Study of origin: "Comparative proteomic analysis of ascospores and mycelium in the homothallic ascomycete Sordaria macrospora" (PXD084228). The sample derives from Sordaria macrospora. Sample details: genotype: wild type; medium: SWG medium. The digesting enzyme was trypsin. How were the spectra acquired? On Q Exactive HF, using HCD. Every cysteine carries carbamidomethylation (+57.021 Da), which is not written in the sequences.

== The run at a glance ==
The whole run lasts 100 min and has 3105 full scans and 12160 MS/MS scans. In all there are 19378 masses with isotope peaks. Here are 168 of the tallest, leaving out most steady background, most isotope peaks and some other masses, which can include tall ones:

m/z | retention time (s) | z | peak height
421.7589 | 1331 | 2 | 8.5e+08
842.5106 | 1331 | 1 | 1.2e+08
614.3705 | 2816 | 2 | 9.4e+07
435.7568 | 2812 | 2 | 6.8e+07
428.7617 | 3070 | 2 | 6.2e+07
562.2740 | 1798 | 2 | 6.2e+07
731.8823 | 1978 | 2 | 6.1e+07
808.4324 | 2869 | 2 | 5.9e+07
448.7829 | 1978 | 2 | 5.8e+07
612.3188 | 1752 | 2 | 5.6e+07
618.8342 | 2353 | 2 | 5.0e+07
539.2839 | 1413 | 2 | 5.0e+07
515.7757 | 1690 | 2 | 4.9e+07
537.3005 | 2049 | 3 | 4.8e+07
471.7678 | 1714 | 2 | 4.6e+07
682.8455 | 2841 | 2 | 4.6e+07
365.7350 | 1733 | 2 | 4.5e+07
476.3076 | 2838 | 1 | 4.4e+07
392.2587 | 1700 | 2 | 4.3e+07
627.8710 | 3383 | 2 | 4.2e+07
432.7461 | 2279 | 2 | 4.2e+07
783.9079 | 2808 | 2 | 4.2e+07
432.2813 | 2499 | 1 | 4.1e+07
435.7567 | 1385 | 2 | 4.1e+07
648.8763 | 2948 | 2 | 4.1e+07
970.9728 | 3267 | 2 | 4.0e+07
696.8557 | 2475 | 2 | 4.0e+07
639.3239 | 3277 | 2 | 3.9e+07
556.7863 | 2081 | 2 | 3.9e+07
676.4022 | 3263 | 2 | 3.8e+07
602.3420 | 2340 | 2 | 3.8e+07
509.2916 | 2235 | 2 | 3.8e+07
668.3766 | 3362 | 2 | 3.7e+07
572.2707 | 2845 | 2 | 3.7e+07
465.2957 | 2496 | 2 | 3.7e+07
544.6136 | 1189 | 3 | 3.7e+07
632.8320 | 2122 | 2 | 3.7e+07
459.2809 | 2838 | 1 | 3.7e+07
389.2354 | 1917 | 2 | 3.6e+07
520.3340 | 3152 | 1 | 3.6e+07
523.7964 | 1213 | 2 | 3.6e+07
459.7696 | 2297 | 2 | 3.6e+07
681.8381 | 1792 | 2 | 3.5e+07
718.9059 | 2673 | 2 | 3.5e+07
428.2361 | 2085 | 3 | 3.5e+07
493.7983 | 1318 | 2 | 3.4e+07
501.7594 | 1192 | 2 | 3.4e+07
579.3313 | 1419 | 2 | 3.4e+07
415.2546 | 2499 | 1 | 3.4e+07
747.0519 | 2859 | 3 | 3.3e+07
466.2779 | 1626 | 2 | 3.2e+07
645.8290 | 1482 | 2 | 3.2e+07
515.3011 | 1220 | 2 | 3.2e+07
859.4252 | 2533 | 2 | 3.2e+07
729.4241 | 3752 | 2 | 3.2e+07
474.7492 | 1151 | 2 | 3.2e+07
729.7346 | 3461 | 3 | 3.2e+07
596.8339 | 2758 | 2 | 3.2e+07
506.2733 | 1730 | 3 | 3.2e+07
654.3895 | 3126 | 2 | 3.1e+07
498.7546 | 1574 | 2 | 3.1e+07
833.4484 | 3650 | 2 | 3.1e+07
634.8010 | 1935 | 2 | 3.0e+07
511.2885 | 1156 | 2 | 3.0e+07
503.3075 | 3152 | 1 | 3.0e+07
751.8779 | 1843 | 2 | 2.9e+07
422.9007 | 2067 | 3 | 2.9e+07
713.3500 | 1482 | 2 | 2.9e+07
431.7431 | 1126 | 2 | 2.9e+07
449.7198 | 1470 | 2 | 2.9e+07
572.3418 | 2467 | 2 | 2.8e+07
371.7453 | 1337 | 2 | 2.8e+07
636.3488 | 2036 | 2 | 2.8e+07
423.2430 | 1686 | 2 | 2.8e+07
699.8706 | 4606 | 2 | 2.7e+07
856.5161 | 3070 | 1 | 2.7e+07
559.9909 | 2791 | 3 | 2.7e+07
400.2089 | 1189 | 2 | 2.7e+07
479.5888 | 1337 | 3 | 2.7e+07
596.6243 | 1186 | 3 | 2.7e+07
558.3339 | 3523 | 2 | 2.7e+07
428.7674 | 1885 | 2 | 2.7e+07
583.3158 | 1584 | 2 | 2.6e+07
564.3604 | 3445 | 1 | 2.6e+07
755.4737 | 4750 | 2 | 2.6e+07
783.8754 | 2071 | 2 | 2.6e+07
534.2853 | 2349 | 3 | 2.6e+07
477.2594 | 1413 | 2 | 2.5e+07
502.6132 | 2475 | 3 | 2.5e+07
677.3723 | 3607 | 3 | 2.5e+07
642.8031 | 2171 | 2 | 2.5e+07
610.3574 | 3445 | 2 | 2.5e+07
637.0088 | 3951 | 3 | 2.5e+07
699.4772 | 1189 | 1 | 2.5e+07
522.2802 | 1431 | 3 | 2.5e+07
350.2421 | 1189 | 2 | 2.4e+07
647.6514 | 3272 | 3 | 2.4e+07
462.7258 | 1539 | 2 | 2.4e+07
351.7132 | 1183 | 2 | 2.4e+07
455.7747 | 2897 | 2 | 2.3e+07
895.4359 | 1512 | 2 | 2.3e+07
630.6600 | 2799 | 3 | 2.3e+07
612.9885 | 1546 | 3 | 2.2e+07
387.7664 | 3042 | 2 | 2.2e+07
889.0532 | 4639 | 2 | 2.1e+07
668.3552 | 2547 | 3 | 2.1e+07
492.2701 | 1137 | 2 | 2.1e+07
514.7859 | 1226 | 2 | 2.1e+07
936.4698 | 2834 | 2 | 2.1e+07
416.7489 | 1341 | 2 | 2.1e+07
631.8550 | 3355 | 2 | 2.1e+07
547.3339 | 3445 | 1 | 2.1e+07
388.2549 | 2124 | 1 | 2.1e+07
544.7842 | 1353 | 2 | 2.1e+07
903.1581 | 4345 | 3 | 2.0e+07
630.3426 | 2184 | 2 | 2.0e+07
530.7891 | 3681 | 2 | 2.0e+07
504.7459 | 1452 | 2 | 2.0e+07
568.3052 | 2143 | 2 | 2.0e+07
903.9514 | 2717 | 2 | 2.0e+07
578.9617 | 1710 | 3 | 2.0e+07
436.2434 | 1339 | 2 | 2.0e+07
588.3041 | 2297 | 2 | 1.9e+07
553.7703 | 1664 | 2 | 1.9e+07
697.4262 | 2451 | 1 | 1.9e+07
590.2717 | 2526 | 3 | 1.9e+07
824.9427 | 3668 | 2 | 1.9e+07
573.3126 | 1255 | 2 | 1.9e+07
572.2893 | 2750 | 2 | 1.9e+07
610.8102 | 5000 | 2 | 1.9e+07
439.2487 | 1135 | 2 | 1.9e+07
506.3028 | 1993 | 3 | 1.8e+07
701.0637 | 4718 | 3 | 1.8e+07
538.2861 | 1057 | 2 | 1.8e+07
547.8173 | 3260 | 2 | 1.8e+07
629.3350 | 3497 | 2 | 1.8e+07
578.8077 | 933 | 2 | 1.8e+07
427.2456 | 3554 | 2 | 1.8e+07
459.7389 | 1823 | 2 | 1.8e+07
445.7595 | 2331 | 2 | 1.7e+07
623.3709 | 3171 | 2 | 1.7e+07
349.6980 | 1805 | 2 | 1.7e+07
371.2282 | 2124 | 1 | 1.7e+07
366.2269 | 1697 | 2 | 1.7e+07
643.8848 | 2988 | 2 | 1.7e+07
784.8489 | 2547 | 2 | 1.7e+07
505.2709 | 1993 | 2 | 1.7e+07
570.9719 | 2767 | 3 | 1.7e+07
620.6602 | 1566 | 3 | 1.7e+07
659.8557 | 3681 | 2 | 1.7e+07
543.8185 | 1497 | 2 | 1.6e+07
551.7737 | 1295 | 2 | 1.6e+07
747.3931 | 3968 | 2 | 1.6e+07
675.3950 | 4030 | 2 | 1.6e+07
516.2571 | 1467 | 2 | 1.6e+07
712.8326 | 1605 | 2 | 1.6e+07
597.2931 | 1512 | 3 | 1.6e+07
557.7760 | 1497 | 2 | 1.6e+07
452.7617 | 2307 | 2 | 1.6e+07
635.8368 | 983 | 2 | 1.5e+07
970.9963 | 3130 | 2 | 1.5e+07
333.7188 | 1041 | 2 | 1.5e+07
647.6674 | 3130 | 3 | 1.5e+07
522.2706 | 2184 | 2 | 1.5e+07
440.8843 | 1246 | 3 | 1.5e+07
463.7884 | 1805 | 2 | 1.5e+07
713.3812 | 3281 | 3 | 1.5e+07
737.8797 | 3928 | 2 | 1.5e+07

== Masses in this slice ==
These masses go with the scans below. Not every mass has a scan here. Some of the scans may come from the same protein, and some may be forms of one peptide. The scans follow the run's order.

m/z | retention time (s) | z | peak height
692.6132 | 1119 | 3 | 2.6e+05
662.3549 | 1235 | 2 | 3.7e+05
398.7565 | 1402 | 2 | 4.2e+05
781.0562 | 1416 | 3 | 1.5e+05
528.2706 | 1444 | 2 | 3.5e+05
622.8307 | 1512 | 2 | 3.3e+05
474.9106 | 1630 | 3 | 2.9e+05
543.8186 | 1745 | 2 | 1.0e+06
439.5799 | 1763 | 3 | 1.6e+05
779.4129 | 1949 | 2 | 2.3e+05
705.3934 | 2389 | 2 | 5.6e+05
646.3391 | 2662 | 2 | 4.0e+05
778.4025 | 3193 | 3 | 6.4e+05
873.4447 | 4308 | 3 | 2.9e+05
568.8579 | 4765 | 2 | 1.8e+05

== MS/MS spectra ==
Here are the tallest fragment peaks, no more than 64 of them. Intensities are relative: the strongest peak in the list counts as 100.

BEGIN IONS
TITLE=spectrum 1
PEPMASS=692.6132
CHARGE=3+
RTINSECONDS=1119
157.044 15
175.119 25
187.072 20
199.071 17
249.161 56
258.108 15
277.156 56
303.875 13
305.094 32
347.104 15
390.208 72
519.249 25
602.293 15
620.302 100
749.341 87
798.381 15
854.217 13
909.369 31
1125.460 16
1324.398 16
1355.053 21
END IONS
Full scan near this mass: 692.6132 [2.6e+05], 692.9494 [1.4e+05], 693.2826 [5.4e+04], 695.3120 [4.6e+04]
Peaks accounted for: 175.119 (y1), 187.072 (GE internal), 249.161 (a2), 258.108 (GEA internal), 277.156 (b2), 347.104 (CGE internal), 390.208 (y3), 519.249 (y4), 602.293 (y5-H2O), 620.302 (y5), 749.341 (y6), 909.369 (y7), 1125.460 (y9)
Peptide matches:
1. LYACGEAGEDTCETESQR | highly likely
Protein: Uncharacterized protein (SMACR_06753, A0A8S8ZNJ7)

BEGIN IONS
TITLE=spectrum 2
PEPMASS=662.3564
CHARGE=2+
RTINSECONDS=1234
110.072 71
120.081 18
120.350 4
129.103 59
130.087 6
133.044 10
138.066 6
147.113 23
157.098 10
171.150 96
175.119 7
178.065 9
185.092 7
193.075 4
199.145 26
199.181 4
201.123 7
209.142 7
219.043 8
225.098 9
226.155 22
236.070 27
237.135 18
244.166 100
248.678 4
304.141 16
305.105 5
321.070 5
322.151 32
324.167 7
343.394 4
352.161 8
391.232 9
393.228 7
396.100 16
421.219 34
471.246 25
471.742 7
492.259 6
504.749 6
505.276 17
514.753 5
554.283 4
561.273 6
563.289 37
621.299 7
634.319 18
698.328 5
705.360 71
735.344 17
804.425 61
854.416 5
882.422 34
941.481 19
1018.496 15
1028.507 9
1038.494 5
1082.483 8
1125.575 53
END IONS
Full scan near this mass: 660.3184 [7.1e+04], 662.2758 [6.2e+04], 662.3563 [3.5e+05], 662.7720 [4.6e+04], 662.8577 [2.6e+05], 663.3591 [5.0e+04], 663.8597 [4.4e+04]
Peaks accounted for: 110.072 (immonium H), 120.081 (immonium F), 129.103 (y1-H2O), 130.087 (y1-NH3), 147.113 (y1), 157.098 (PS-CO internal), 171.150 (a2), 185.092 (PS internal), 199.145 (b2), 209.142 (HV-CO internal), 225.098 (SH internal), 226.155 (y2-H2O), 237.135 (HV internal), 244.166 (y2), 304.141 (PSH-H2O internal), 322.151 (PSH internal), 324.167 (SHV internal), 391.232 (y3), 421.219 (VPSH internal), 471.246 (y8++), 492.259 (PSHVA internal), 505.276 (y4), 514.753 (y9++), 554.283 (y10-H2O++), 563.289 (y10++), 621.299 (PSHVAE internal), 634.319 (y5), 705.360 (y6), 804.425 (y7), 941.481 (y8), 1028.507 (y9), 1125.575 (y10)
Peptide matches:
1. VVPSHVAENFPK | almost certain
Protein: Large ribosomal subunit protein bL28m (SMACR_08141, A0A8S8ZI80)

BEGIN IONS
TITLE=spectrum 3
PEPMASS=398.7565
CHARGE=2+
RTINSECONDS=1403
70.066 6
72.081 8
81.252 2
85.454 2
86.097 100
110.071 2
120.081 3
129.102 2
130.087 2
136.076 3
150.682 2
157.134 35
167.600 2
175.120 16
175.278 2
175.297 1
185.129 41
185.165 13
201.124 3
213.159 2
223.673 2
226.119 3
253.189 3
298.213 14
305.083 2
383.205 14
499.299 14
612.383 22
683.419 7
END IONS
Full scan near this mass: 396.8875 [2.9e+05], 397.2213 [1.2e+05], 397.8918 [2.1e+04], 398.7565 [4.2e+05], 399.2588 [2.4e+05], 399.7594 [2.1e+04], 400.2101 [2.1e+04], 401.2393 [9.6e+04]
Peaks accounted for: 70.066 (immonium P), 72.081 (immonium V), 86.097 (immonium L/I), 157.134 (a2), 175.120 (y1), 185.129 (b2), 185.165 (LV-CO internal), 213.159 (LV internal), 226.119 (PQ internal), 298.213 (b3), 383.205 (y3-NH3), 499.299 (y4), 612.383 (y5), 683.419 (y6)
Peptide matches:
1. LALVPQR | highly likely
Protein: Uncharacterized protein (SMACR_06753, A0A8S8ZNJ7)

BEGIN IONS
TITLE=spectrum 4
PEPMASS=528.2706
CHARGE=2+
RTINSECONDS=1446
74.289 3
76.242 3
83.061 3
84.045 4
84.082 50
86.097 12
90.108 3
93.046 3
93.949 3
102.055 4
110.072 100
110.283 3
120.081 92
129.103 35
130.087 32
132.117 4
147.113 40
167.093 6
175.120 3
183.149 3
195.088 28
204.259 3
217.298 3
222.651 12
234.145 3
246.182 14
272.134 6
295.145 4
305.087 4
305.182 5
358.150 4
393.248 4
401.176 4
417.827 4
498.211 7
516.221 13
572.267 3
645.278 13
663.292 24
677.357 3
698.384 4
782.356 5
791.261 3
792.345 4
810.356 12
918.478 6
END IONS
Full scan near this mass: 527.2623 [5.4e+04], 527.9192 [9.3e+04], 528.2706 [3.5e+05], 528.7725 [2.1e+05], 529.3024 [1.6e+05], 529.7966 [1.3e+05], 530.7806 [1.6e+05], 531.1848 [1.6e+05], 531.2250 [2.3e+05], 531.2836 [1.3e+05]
Peaks accounted for: 84.082 (immonium K-NH3), 110.072 (immonium H), 120.081 (immonium F), 129.103 (y1-H2O), 130.087 (y1-NH3), 147.113 (y1), 167.093 (a2), 195.088 (b2), 246.182 (y2), 295.145 (FF internal), 358.150 (b3), 393.248 (y3), 498.211 (b5-H2O), 516.221 (b5), 645.278 (b6-H2O), 663.292 (b6), 698.384 (y6), 792.345 (b7-H2O), 810.356 (b7), 918.478 (y8)
Peptide matches:
1. HGYGTFFVK | almost certain
Protein: Uncharacterized protein (SMACR_06753, A0A8S8ZNJ7)

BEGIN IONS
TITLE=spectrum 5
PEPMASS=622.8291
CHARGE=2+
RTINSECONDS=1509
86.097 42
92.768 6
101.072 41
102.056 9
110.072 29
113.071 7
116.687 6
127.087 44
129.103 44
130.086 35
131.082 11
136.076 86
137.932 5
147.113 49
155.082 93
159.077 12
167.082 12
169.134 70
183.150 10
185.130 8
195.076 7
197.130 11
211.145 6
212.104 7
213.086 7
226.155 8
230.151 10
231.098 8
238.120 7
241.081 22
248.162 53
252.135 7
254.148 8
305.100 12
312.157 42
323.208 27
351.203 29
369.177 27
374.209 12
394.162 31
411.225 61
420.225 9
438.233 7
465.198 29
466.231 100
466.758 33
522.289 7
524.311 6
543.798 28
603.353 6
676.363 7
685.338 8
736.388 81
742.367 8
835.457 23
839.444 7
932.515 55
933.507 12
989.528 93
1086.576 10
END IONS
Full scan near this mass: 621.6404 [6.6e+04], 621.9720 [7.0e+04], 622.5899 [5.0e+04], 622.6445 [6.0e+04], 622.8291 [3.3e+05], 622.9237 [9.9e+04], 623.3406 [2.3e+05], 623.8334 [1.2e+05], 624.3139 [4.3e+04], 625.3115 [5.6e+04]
Peaks accounted for: 86.097 (immonium L/I), 127.087 (PG-CO internal), 129.103 (y1-H2O), 130.086 (y1-NH3), 131.082 (a2), 136.076 (immonium Y), 147.113 (y1), 155.082 (PG internal), 159.077 (b2), 169.134 (PV-CO internal), 183.150 (PI-CO internal), 197.130 (PV internal), 211.145 (PI internal), 213.086 (DP internal), 230.151 (y2-H2O), 238.120 (b3-H2O), 248.162 (y2), 252.135 (PGP internal), 254.148 (GPV internal), 312.157 (PVD internal), 351.203 (PGPV internal), 369.177 (GPVD internal), 374.209 (PIY internal), 411.225 (y3), 466.231 (PGPVD internal), 466.758 (y8++), 524.311 (y4), 543.798 (y10++), 603.353 (y5-H2O), 736.388 (y6), 835.457 (y7), 932.515 (y8), 989.528 (y9), 1086.576 (y10)
Peptide matches:
1. ASPGPVDPIYTK | almost certain
Protein: NADP-dependent oxidoreductase domain-containing protein (SMACR_02438, A0A8S8ZTM0)

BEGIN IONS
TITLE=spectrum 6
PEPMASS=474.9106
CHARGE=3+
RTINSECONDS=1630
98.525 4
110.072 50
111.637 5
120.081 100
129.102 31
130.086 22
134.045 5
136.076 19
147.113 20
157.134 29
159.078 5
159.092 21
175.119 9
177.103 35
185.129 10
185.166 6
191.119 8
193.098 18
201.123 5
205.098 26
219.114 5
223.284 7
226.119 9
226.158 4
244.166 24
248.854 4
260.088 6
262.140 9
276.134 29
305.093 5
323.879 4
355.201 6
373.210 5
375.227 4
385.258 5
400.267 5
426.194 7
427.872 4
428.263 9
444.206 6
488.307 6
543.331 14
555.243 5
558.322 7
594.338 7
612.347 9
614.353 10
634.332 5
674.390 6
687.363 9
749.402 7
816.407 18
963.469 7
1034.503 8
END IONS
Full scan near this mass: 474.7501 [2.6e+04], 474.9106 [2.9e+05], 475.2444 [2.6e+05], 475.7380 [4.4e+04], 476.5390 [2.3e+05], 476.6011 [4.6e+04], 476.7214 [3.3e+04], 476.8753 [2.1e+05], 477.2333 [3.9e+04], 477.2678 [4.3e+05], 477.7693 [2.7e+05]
Peaks accounted for: 120.081 (immonium F), 129.102 (y1-H2O), 130.086 (y1-NH3), 147.113 (y1), 157.134 (a2), 185.129 (b2), 244.166 (y2), 276.134 (AGF internal), 355.201 (y3-H2O), 373.210 (y3), 444.206 (EEGK internal), 558.322 (y5), 687.363 (y6), 816.407 (y7), 963.469 (y8), 1034.503 (y9)
Peptide matches:
1. LAGFAFEEGKEPK | highly likely
Protein: Large ribosomal subunit protein bL28m (SMACR_08141, A0A8S8ZI80)
Likely co-fragmented peptide: RLSAPSHWLLDK [z=3] - 262.140 (y2), 428.263 (b4), 488.307 (y4), 612.347 (b6), 749.402 (b7)

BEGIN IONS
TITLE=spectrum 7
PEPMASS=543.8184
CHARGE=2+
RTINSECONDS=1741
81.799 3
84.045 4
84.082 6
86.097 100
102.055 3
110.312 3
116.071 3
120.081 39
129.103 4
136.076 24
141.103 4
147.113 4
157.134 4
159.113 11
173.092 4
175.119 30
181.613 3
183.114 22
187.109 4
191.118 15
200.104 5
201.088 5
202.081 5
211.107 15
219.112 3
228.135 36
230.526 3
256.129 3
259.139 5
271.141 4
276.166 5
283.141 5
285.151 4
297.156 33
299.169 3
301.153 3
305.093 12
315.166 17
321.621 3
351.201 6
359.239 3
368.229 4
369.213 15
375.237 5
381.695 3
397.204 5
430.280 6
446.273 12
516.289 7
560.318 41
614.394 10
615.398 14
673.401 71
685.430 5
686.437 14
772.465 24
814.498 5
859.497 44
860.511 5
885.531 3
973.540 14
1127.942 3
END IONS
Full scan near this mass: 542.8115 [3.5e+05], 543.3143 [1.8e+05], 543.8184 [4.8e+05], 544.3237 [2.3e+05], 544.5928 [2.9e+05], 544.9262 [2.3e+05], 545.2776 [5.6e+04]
Peaks accounted for: 86.097 (immonium L/I), 159.113 (SV-CO internal), 175.119 (y1), 187.109 (SV internal), 202.081 (NS internal), 211.107 (b2-NH3), 228.135 (b2), 259.139 (y2-NH3), 276.166 (y2), 283.141 (NSV-H2O internal), 297.156 (b3-H2O), 299.169 (LNA internal), 301.153 (NSV internal), 315.166 (b3), 375.237 (y3), 397.204 (b4-NH3), 446.273 (y4), 560.318 (y5), 673.401 (y6), 772.465 (y7), 859.497 (y8), 973.540 (y9)
Peptide matches:
1. LNSVLNAVTR | almost certain
Protein: Mitochondrial import inner membrane translocase subunit TIM23 (SMACR_06454, A0A8S8ZIT6)

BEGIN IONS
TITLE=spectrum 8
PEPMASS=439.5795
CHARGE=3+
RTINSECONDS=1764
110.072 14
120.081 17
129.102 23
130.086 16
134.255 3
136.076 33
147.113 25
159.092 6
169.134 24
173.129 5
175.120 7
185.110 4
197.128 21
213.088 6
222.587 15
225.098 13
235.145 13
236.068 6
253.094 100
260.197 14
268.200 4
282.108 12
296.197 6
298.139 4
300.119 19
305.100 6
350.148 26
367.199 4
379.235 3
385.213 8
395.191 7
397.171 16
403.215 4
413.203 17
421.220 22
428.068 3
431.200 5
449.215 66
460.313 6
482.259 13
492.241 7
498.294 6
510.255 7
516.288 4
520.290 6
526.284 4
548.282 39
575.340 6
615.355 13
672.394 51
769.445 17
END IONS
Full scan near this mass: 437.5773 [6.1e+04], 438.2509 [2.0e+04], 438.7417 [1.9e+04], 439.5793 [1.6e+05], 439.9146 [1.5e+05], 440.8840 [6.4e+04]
Peaks accounted for: 110.072 (immonium H), 129.102 (y1-H2O), 130.086 (y1-NH3), 147.113 (y1), 169.134 (PV-CO internal), 197.128 (PV internal), 213.088 (PD internal), 225.098 (a2), 253.094 (b2), 260.197 (y2), 282.108 (PDS-H2O internal), 296.197 (PVV internal), 300.119 (PDS internal), 350.148 (b3), 397.171 (PPDS internal), 413.203 (PDSI internal), 421.220 (a4), 431.200 (b4-H2O), 449.215 (b4), 460.313 (y4), 510.255 (PPDSI internal), 520.290 (a5), 526.284 (PDSII internal), 548.282 (b5), 575.340 (y5), 672.394 (y6), 769.445 (y7)
Peptide matches:
1. DHPVVPPDSIIK | almost certain
Protein: Uncharacterized protein (SMACR_06753, A0A8S8ZNJ7)

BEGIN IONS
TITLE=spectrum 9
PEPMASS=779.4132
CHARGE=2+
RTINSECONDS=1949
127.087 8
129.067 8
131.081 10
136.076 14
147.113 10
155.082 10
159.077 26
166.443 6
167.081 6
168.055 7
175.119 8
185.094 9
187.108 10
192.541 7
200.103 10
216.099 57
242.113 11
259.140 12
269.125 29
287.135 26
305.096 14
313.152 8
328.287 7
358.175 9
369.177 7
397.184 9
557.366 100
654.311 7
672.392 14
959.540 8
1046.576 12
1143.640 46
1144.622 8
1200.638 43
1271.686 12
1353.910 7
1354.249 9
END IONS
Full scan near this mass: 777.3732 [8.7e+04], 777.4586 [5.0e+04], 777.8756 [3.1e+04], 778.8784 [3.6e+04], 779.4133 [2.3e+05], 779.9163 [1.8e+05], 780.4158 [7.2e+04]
Peaks accounted for: 127.087 (GP-CO internal), 129.067 (AG internal), 131.081 (a2), 147.113 (y1), 155.082 (GP internal), 159.077 (b2), 167.081 (PS-H2O internal), 185.094 (PS internal), 200.103 (AGA internal), 216.099 (b3), 242.113 (GPS internal), 259.140 (a4), 269.125 (b4-H2O), 287.135 (b4), 313.152 (AGPS internal), 358.175 (b5), 397.184 (b6-H2O), 557.366 (y5), 672.392 (y6), 959.540 (y9), 1046.576 (y10), 1143.640 (y11), 1200.638 (y12), 1271.686 (y13)
Peptide matches:
1. SAGAAGPSSTVDPSLLK | almost certain
Protein: Thioesterase domain-containing protein (SMACR_01747, A0A8S9A416)

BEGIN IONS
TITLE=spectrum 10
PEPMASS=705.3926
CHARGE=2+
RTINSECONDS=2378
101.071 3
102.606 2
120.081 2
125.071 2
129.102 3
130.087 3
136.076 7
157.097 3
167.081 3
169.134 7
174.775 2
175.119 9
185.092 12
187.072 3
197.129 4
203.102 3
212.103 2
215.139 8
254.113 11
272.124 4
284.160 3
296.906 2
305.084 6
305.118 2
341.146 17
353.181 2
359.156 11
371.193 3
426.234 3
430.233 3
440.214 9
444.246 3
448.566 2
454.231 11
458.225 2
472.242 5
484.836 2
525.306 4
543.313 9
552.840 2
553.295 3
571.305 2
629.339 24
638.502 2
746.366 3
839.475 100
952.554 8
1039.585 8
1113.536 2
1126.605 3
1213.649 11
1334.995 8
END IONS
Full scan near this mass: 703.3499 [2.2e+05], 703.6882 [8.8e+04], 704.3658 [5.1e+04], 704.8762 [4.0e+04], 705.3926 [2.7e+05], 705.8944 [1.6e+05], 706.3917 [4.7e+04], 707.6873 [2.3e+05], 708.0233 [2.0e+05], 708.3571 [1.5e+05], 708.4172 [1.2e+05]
Peaks accounted for: 157.097 (PS-CO internal), 167.081 (PS-H2O internal), 169.134 (a2), 175.119 (y1), 185.092 (PS internal), 197.129 (b2), 212.103 (PN internal), 254.113 (PSS-H2O internal), 272.124 (PSS internal), 284.160 (b3), 353.181 (b4-H2O), 359.156 (PSSS internal), 371.193 (b4), 430.233 (a5), 440.214 (b5-H2O), 458.225 (b5), 472.242 (PSSSI internal), 543.313 (a6), 553.295 (b6-H2O), 571.305 (b6), 629.339 (y6), 839.475 (y8), 952.554 (y9), 1039.585 (y10), 1126.605 (y11), 1213.649 (y12)
Peptide matches:
1. VPSSSIPIPNVSGR | almost certain
Protein: Large ribosomal subunit protein bL28m (SMACR_08141, A0A8S8ZI80)

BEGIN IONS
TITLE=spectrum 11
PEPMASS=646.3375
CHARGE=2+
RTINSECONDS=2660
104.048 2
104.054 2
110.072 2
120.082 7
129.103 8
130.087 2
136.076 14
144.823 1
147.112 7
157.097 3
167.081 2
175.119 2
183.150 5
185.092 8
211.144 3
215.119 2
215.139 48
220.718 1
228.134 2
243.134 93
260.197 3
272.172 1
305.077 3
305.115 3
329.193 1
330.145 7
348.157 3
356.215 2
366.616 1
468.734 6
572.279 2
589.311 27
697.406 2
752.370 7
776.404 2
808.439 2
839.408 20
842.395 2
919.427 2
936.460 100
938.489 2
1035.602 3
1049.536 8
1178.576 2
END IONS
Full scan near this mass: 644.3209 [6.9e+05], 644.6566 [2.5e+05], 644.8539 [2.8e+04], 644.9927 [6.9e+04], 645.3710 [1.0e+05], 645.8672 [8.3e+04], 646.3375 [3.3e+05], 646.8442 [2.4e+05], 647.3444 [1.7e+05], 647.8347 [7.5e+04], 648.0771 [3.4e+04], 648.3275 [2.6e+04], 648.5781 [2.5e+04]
Peaks accounted for: 136.076 (immonium Y), 157.097 (PS-CO internal), 167.081 (PS-H2O internal), 175.119 (y1), 183.150 (IP-CO internal), 185.092 (PS internal), 211.144 (IP internal), 215.139 (a2), 243.134 (b2), 272.172 (y2), 329.193 (y3), 330.145 (PSY-H2O internal), 348.157 (PSY internal), 356.215 (b3), 468.734 (y8++), 572.279 (y5-NH3), 589.311 (y5), 752.370 (y6), 839.408 (y7), 919.427 (y8-NH3), 936.460 (y8), 1049.536 (y9), 1178.576 (y10)
Peptide matches:
1. IEIPSYPYGPR | almost certain
Protein: Large ribosomal subunit protein bL28m (SMACR_08141, A0A8S8ZI80)

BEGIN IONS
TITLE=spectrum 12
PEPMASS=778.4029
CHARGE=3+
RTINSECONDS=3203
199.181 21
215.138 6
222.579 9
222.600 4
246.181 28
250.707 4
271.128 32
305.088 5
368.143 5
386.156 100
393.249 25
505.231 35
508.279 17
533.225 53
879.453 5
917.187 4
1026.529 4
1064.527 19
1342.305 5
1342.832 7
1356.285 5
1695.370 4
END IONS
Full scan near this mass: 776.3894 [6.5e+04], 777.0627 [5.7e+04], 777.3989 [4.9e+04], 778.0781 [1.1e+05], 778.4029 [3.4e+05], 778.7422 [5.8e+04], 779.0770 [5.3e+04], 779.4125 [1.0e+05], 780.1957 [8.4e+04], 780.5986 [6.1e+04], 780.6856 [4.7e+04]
Peaks accounted for: 199.181 (a2), 246.181 (y2), 393.249 (y3), 505.231 (EDLF internal), 879.453 (y7), 1064.527 (y9)
Peptide matches:
1. IINDEKAELEIGQEEDLFVK picked at isotope +1 | more likely than not
2. IIN(deam)DEKAELEIGQEEDLFVK | less likely
Either deamidation, or the instrument picked a heavier isotope.
Protein: Large ribosomal subunit protein bL28m (SMACR_08141, A0A8S8ZI80)

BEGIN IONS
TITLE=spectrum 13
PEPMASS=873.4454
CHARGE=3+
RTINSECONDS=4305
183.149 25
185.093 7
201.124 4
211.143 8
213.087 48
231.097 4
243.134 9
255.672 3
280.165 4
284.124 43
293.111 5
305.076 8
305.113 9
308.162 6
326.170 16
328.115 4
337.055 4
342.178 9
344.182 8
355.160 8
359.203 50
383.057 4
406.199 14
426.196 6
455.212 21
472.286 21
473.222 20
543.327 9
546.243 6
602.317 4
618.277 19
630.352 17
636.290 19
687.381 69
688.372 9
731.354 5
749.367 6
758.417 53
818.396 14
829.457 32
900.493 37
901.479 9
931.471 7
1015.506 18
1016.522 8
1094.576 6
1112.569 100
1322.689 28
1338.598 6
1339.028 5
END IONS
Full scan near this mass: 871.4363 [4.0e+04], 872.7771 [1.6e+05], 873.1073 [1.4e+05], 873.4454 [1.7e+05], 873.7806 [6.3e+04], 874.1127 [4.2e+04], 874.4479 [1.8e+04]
Peaks accounted for: 183.149 (PL-CO internal), 185.093 (PS internal), 201.124 (IS internal), 211.143 (PL internal), 213.087 (b2-H2O), 231.097 (b2), 243.134 (LE internal), 284.124 (PDA internal), 293.111 (EY internal), 326.170 (b3-H2O), 342.178 (y3-NH3), 344.182 (b3), 355.160 (PDAA internal), 359.203 (y3), 406.199 (LEY internal), 426.196 (PDAAA internal), 455.212 (b4-H2O), 472.286 (y4), 473.222 (b4), 543.327 (y5), 618.277 (b5-H2O), 630.352 (y6), 636.290 (b5), 687.381 (y7), 731.354 (b6-H2O), 749.367 (b6), 758.417 (y8), 818.396 (b7-H2O), 829.457 (y9), 900.493 (y10), 931.471 (b8-H2O), 1015.506 (y11), 1094.576 (y12-H2O), 1112.569 (y12), 1322.689 (y14)
Peptide matches:
1. ETLEYISLEDTPLPDAAAGSALPSR picked at isotope +2 | almost certain
Protein: Mitochondrial import inner membrane translocase subunit TIM23 (SMACR_06454, A0A8S8ZIT6)

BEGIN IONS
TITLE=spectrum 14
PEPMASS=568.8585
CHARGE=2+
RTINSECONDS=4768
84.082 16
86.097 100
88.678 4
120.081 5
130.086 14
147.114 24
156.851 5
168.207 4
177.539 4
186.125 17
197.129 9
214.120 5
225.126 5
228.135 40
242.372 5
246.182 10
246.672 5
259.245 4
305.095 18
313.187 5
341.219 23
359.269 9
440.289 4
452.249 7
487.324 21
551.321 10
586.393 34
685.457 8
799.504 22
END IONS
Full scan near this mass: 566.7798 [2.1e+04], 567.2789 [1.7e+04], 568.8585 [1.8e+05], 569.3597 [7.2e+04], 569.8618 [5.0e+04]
Peaks accounted for: 84.082 (immonium K-NH3), 86.097 (immonium L/I), 130.086 (y1-NH3), 147.114 (y1), 186.125 (NV-CO internal), 197.129 (a2), 214.120 (NV internal), 225.126 (b2), 228.135 (IN internal), 246.182 (y2), 313.187 (NVV internal), 341.219 (IIN internal), 359.269 (y3), 440.289 (IINV internal), 452.249 (b4), 487.324 (y4), 551.321 (b5), 586.393 (y5), 685.457 (y6), 799.504 (y7)
Peptide matches:
1. (pyro)-QIINVVQLVK | almost certain
Protein: CDP-diacylglycerol--inositol 3-phosphatidyltransferase (SMACR_01599, A0A8S9A3S3)

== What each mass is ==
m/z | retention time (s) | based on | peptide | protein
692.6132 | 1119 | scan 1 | LYACGEAGEDTCETESQR | Uncharacterized protein (A0A8S8ZNJ7)
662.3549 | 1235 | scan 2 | VVPSHVAENFPK | Large ribosomal subunit protein bL28m (A0A8S8ZI80)
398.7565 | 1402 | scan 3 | LALVPQR | Uncharacterized protein (A0A8S8ZNJ7)
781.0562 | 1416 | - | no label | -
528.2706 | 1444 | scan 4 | HGYGTFFVK | Uncharacterized protein (A0A8S8ZNJ7)
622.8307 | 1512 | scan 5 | ASPGPVDPIYTK | NADP-dependent oxidoreductase domain-containing protein (A0A8S8ZTM0)
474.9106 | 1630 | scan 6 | LAGFAFEEGKEPK | Large ribosomal subunit protein bL28m (A0A8S8ZI80)
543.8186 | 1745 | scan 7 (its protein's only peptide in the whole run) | LNSVLNAVTR | Mitochondrial import inner membrane translocase subunit TIM23 (A0A8S8ZIT6) (rests on one peptide)
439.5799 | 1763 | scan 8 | DHPVVPPDSIIK | Uncharacterized protein (A0A8S8ZNJ7)
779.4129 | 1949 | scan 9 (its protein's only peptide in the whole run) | SAGAAGPSSTVDPSLLK | Thioesterase domain-containing protein (A0A8S9A416) (rests on one peptide)
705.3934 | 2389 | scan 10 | VPSSSIPIPNVSGR | Large ribosomal subunit protein bL28m (A0A8S8ZI80)
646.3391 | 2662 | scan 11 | IEIPSYPYGPR | Large ribosomal subunit protein bL28m (A0A8S8ZI80)
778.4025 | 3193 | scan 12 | IINDEKAELEIGQEEDLFVK picked at isotope +1 (uncertain) | Large ribosomal subunit protein bL28m (A0A8S8ZI80)
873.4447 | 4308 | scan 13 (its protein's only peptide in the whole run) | ETLEYISLEDTPLPDAAAGSALPSR picked at isotope +2 | Mitochondrial import inner membrane translocase subunit TIM23 (A0A8S8ZIT6) (rests on one peptide)
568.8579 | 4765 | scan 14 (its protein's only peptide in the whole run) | (pyro)-QIINVVQLVK | CDP-diacylglycerol--inositol 3-phosphatidyltransferase (A0A8S9A3S3) (rests on one peptide)

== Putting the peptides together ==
- Scans 1, 3, 4 and 8: 4 peptides of Uncharacterized protein (SMACR_06753, A0A8S8ZNJ7). These scans cover residues 100-108, 173-184, 257-263 and 286-303 of its 314 residues.
- Scans 2, 6, 10, 11 and 12: 5 peptides of Large ribosomal subunit protein bL28m (SMACR_08141, A0A8S8ZI80). These scans cover residues 38-51, 58-80, 214-226 and 238-257 of its 266 residues.
- Scans 7 and 13: 2 peptides of Mitochondrial import inner membrane translocase subunit TIM23 (SMACR_06454, A0A8S8ZIT6). These scans cover residues 77-101 and 143-152 of its 238 residues.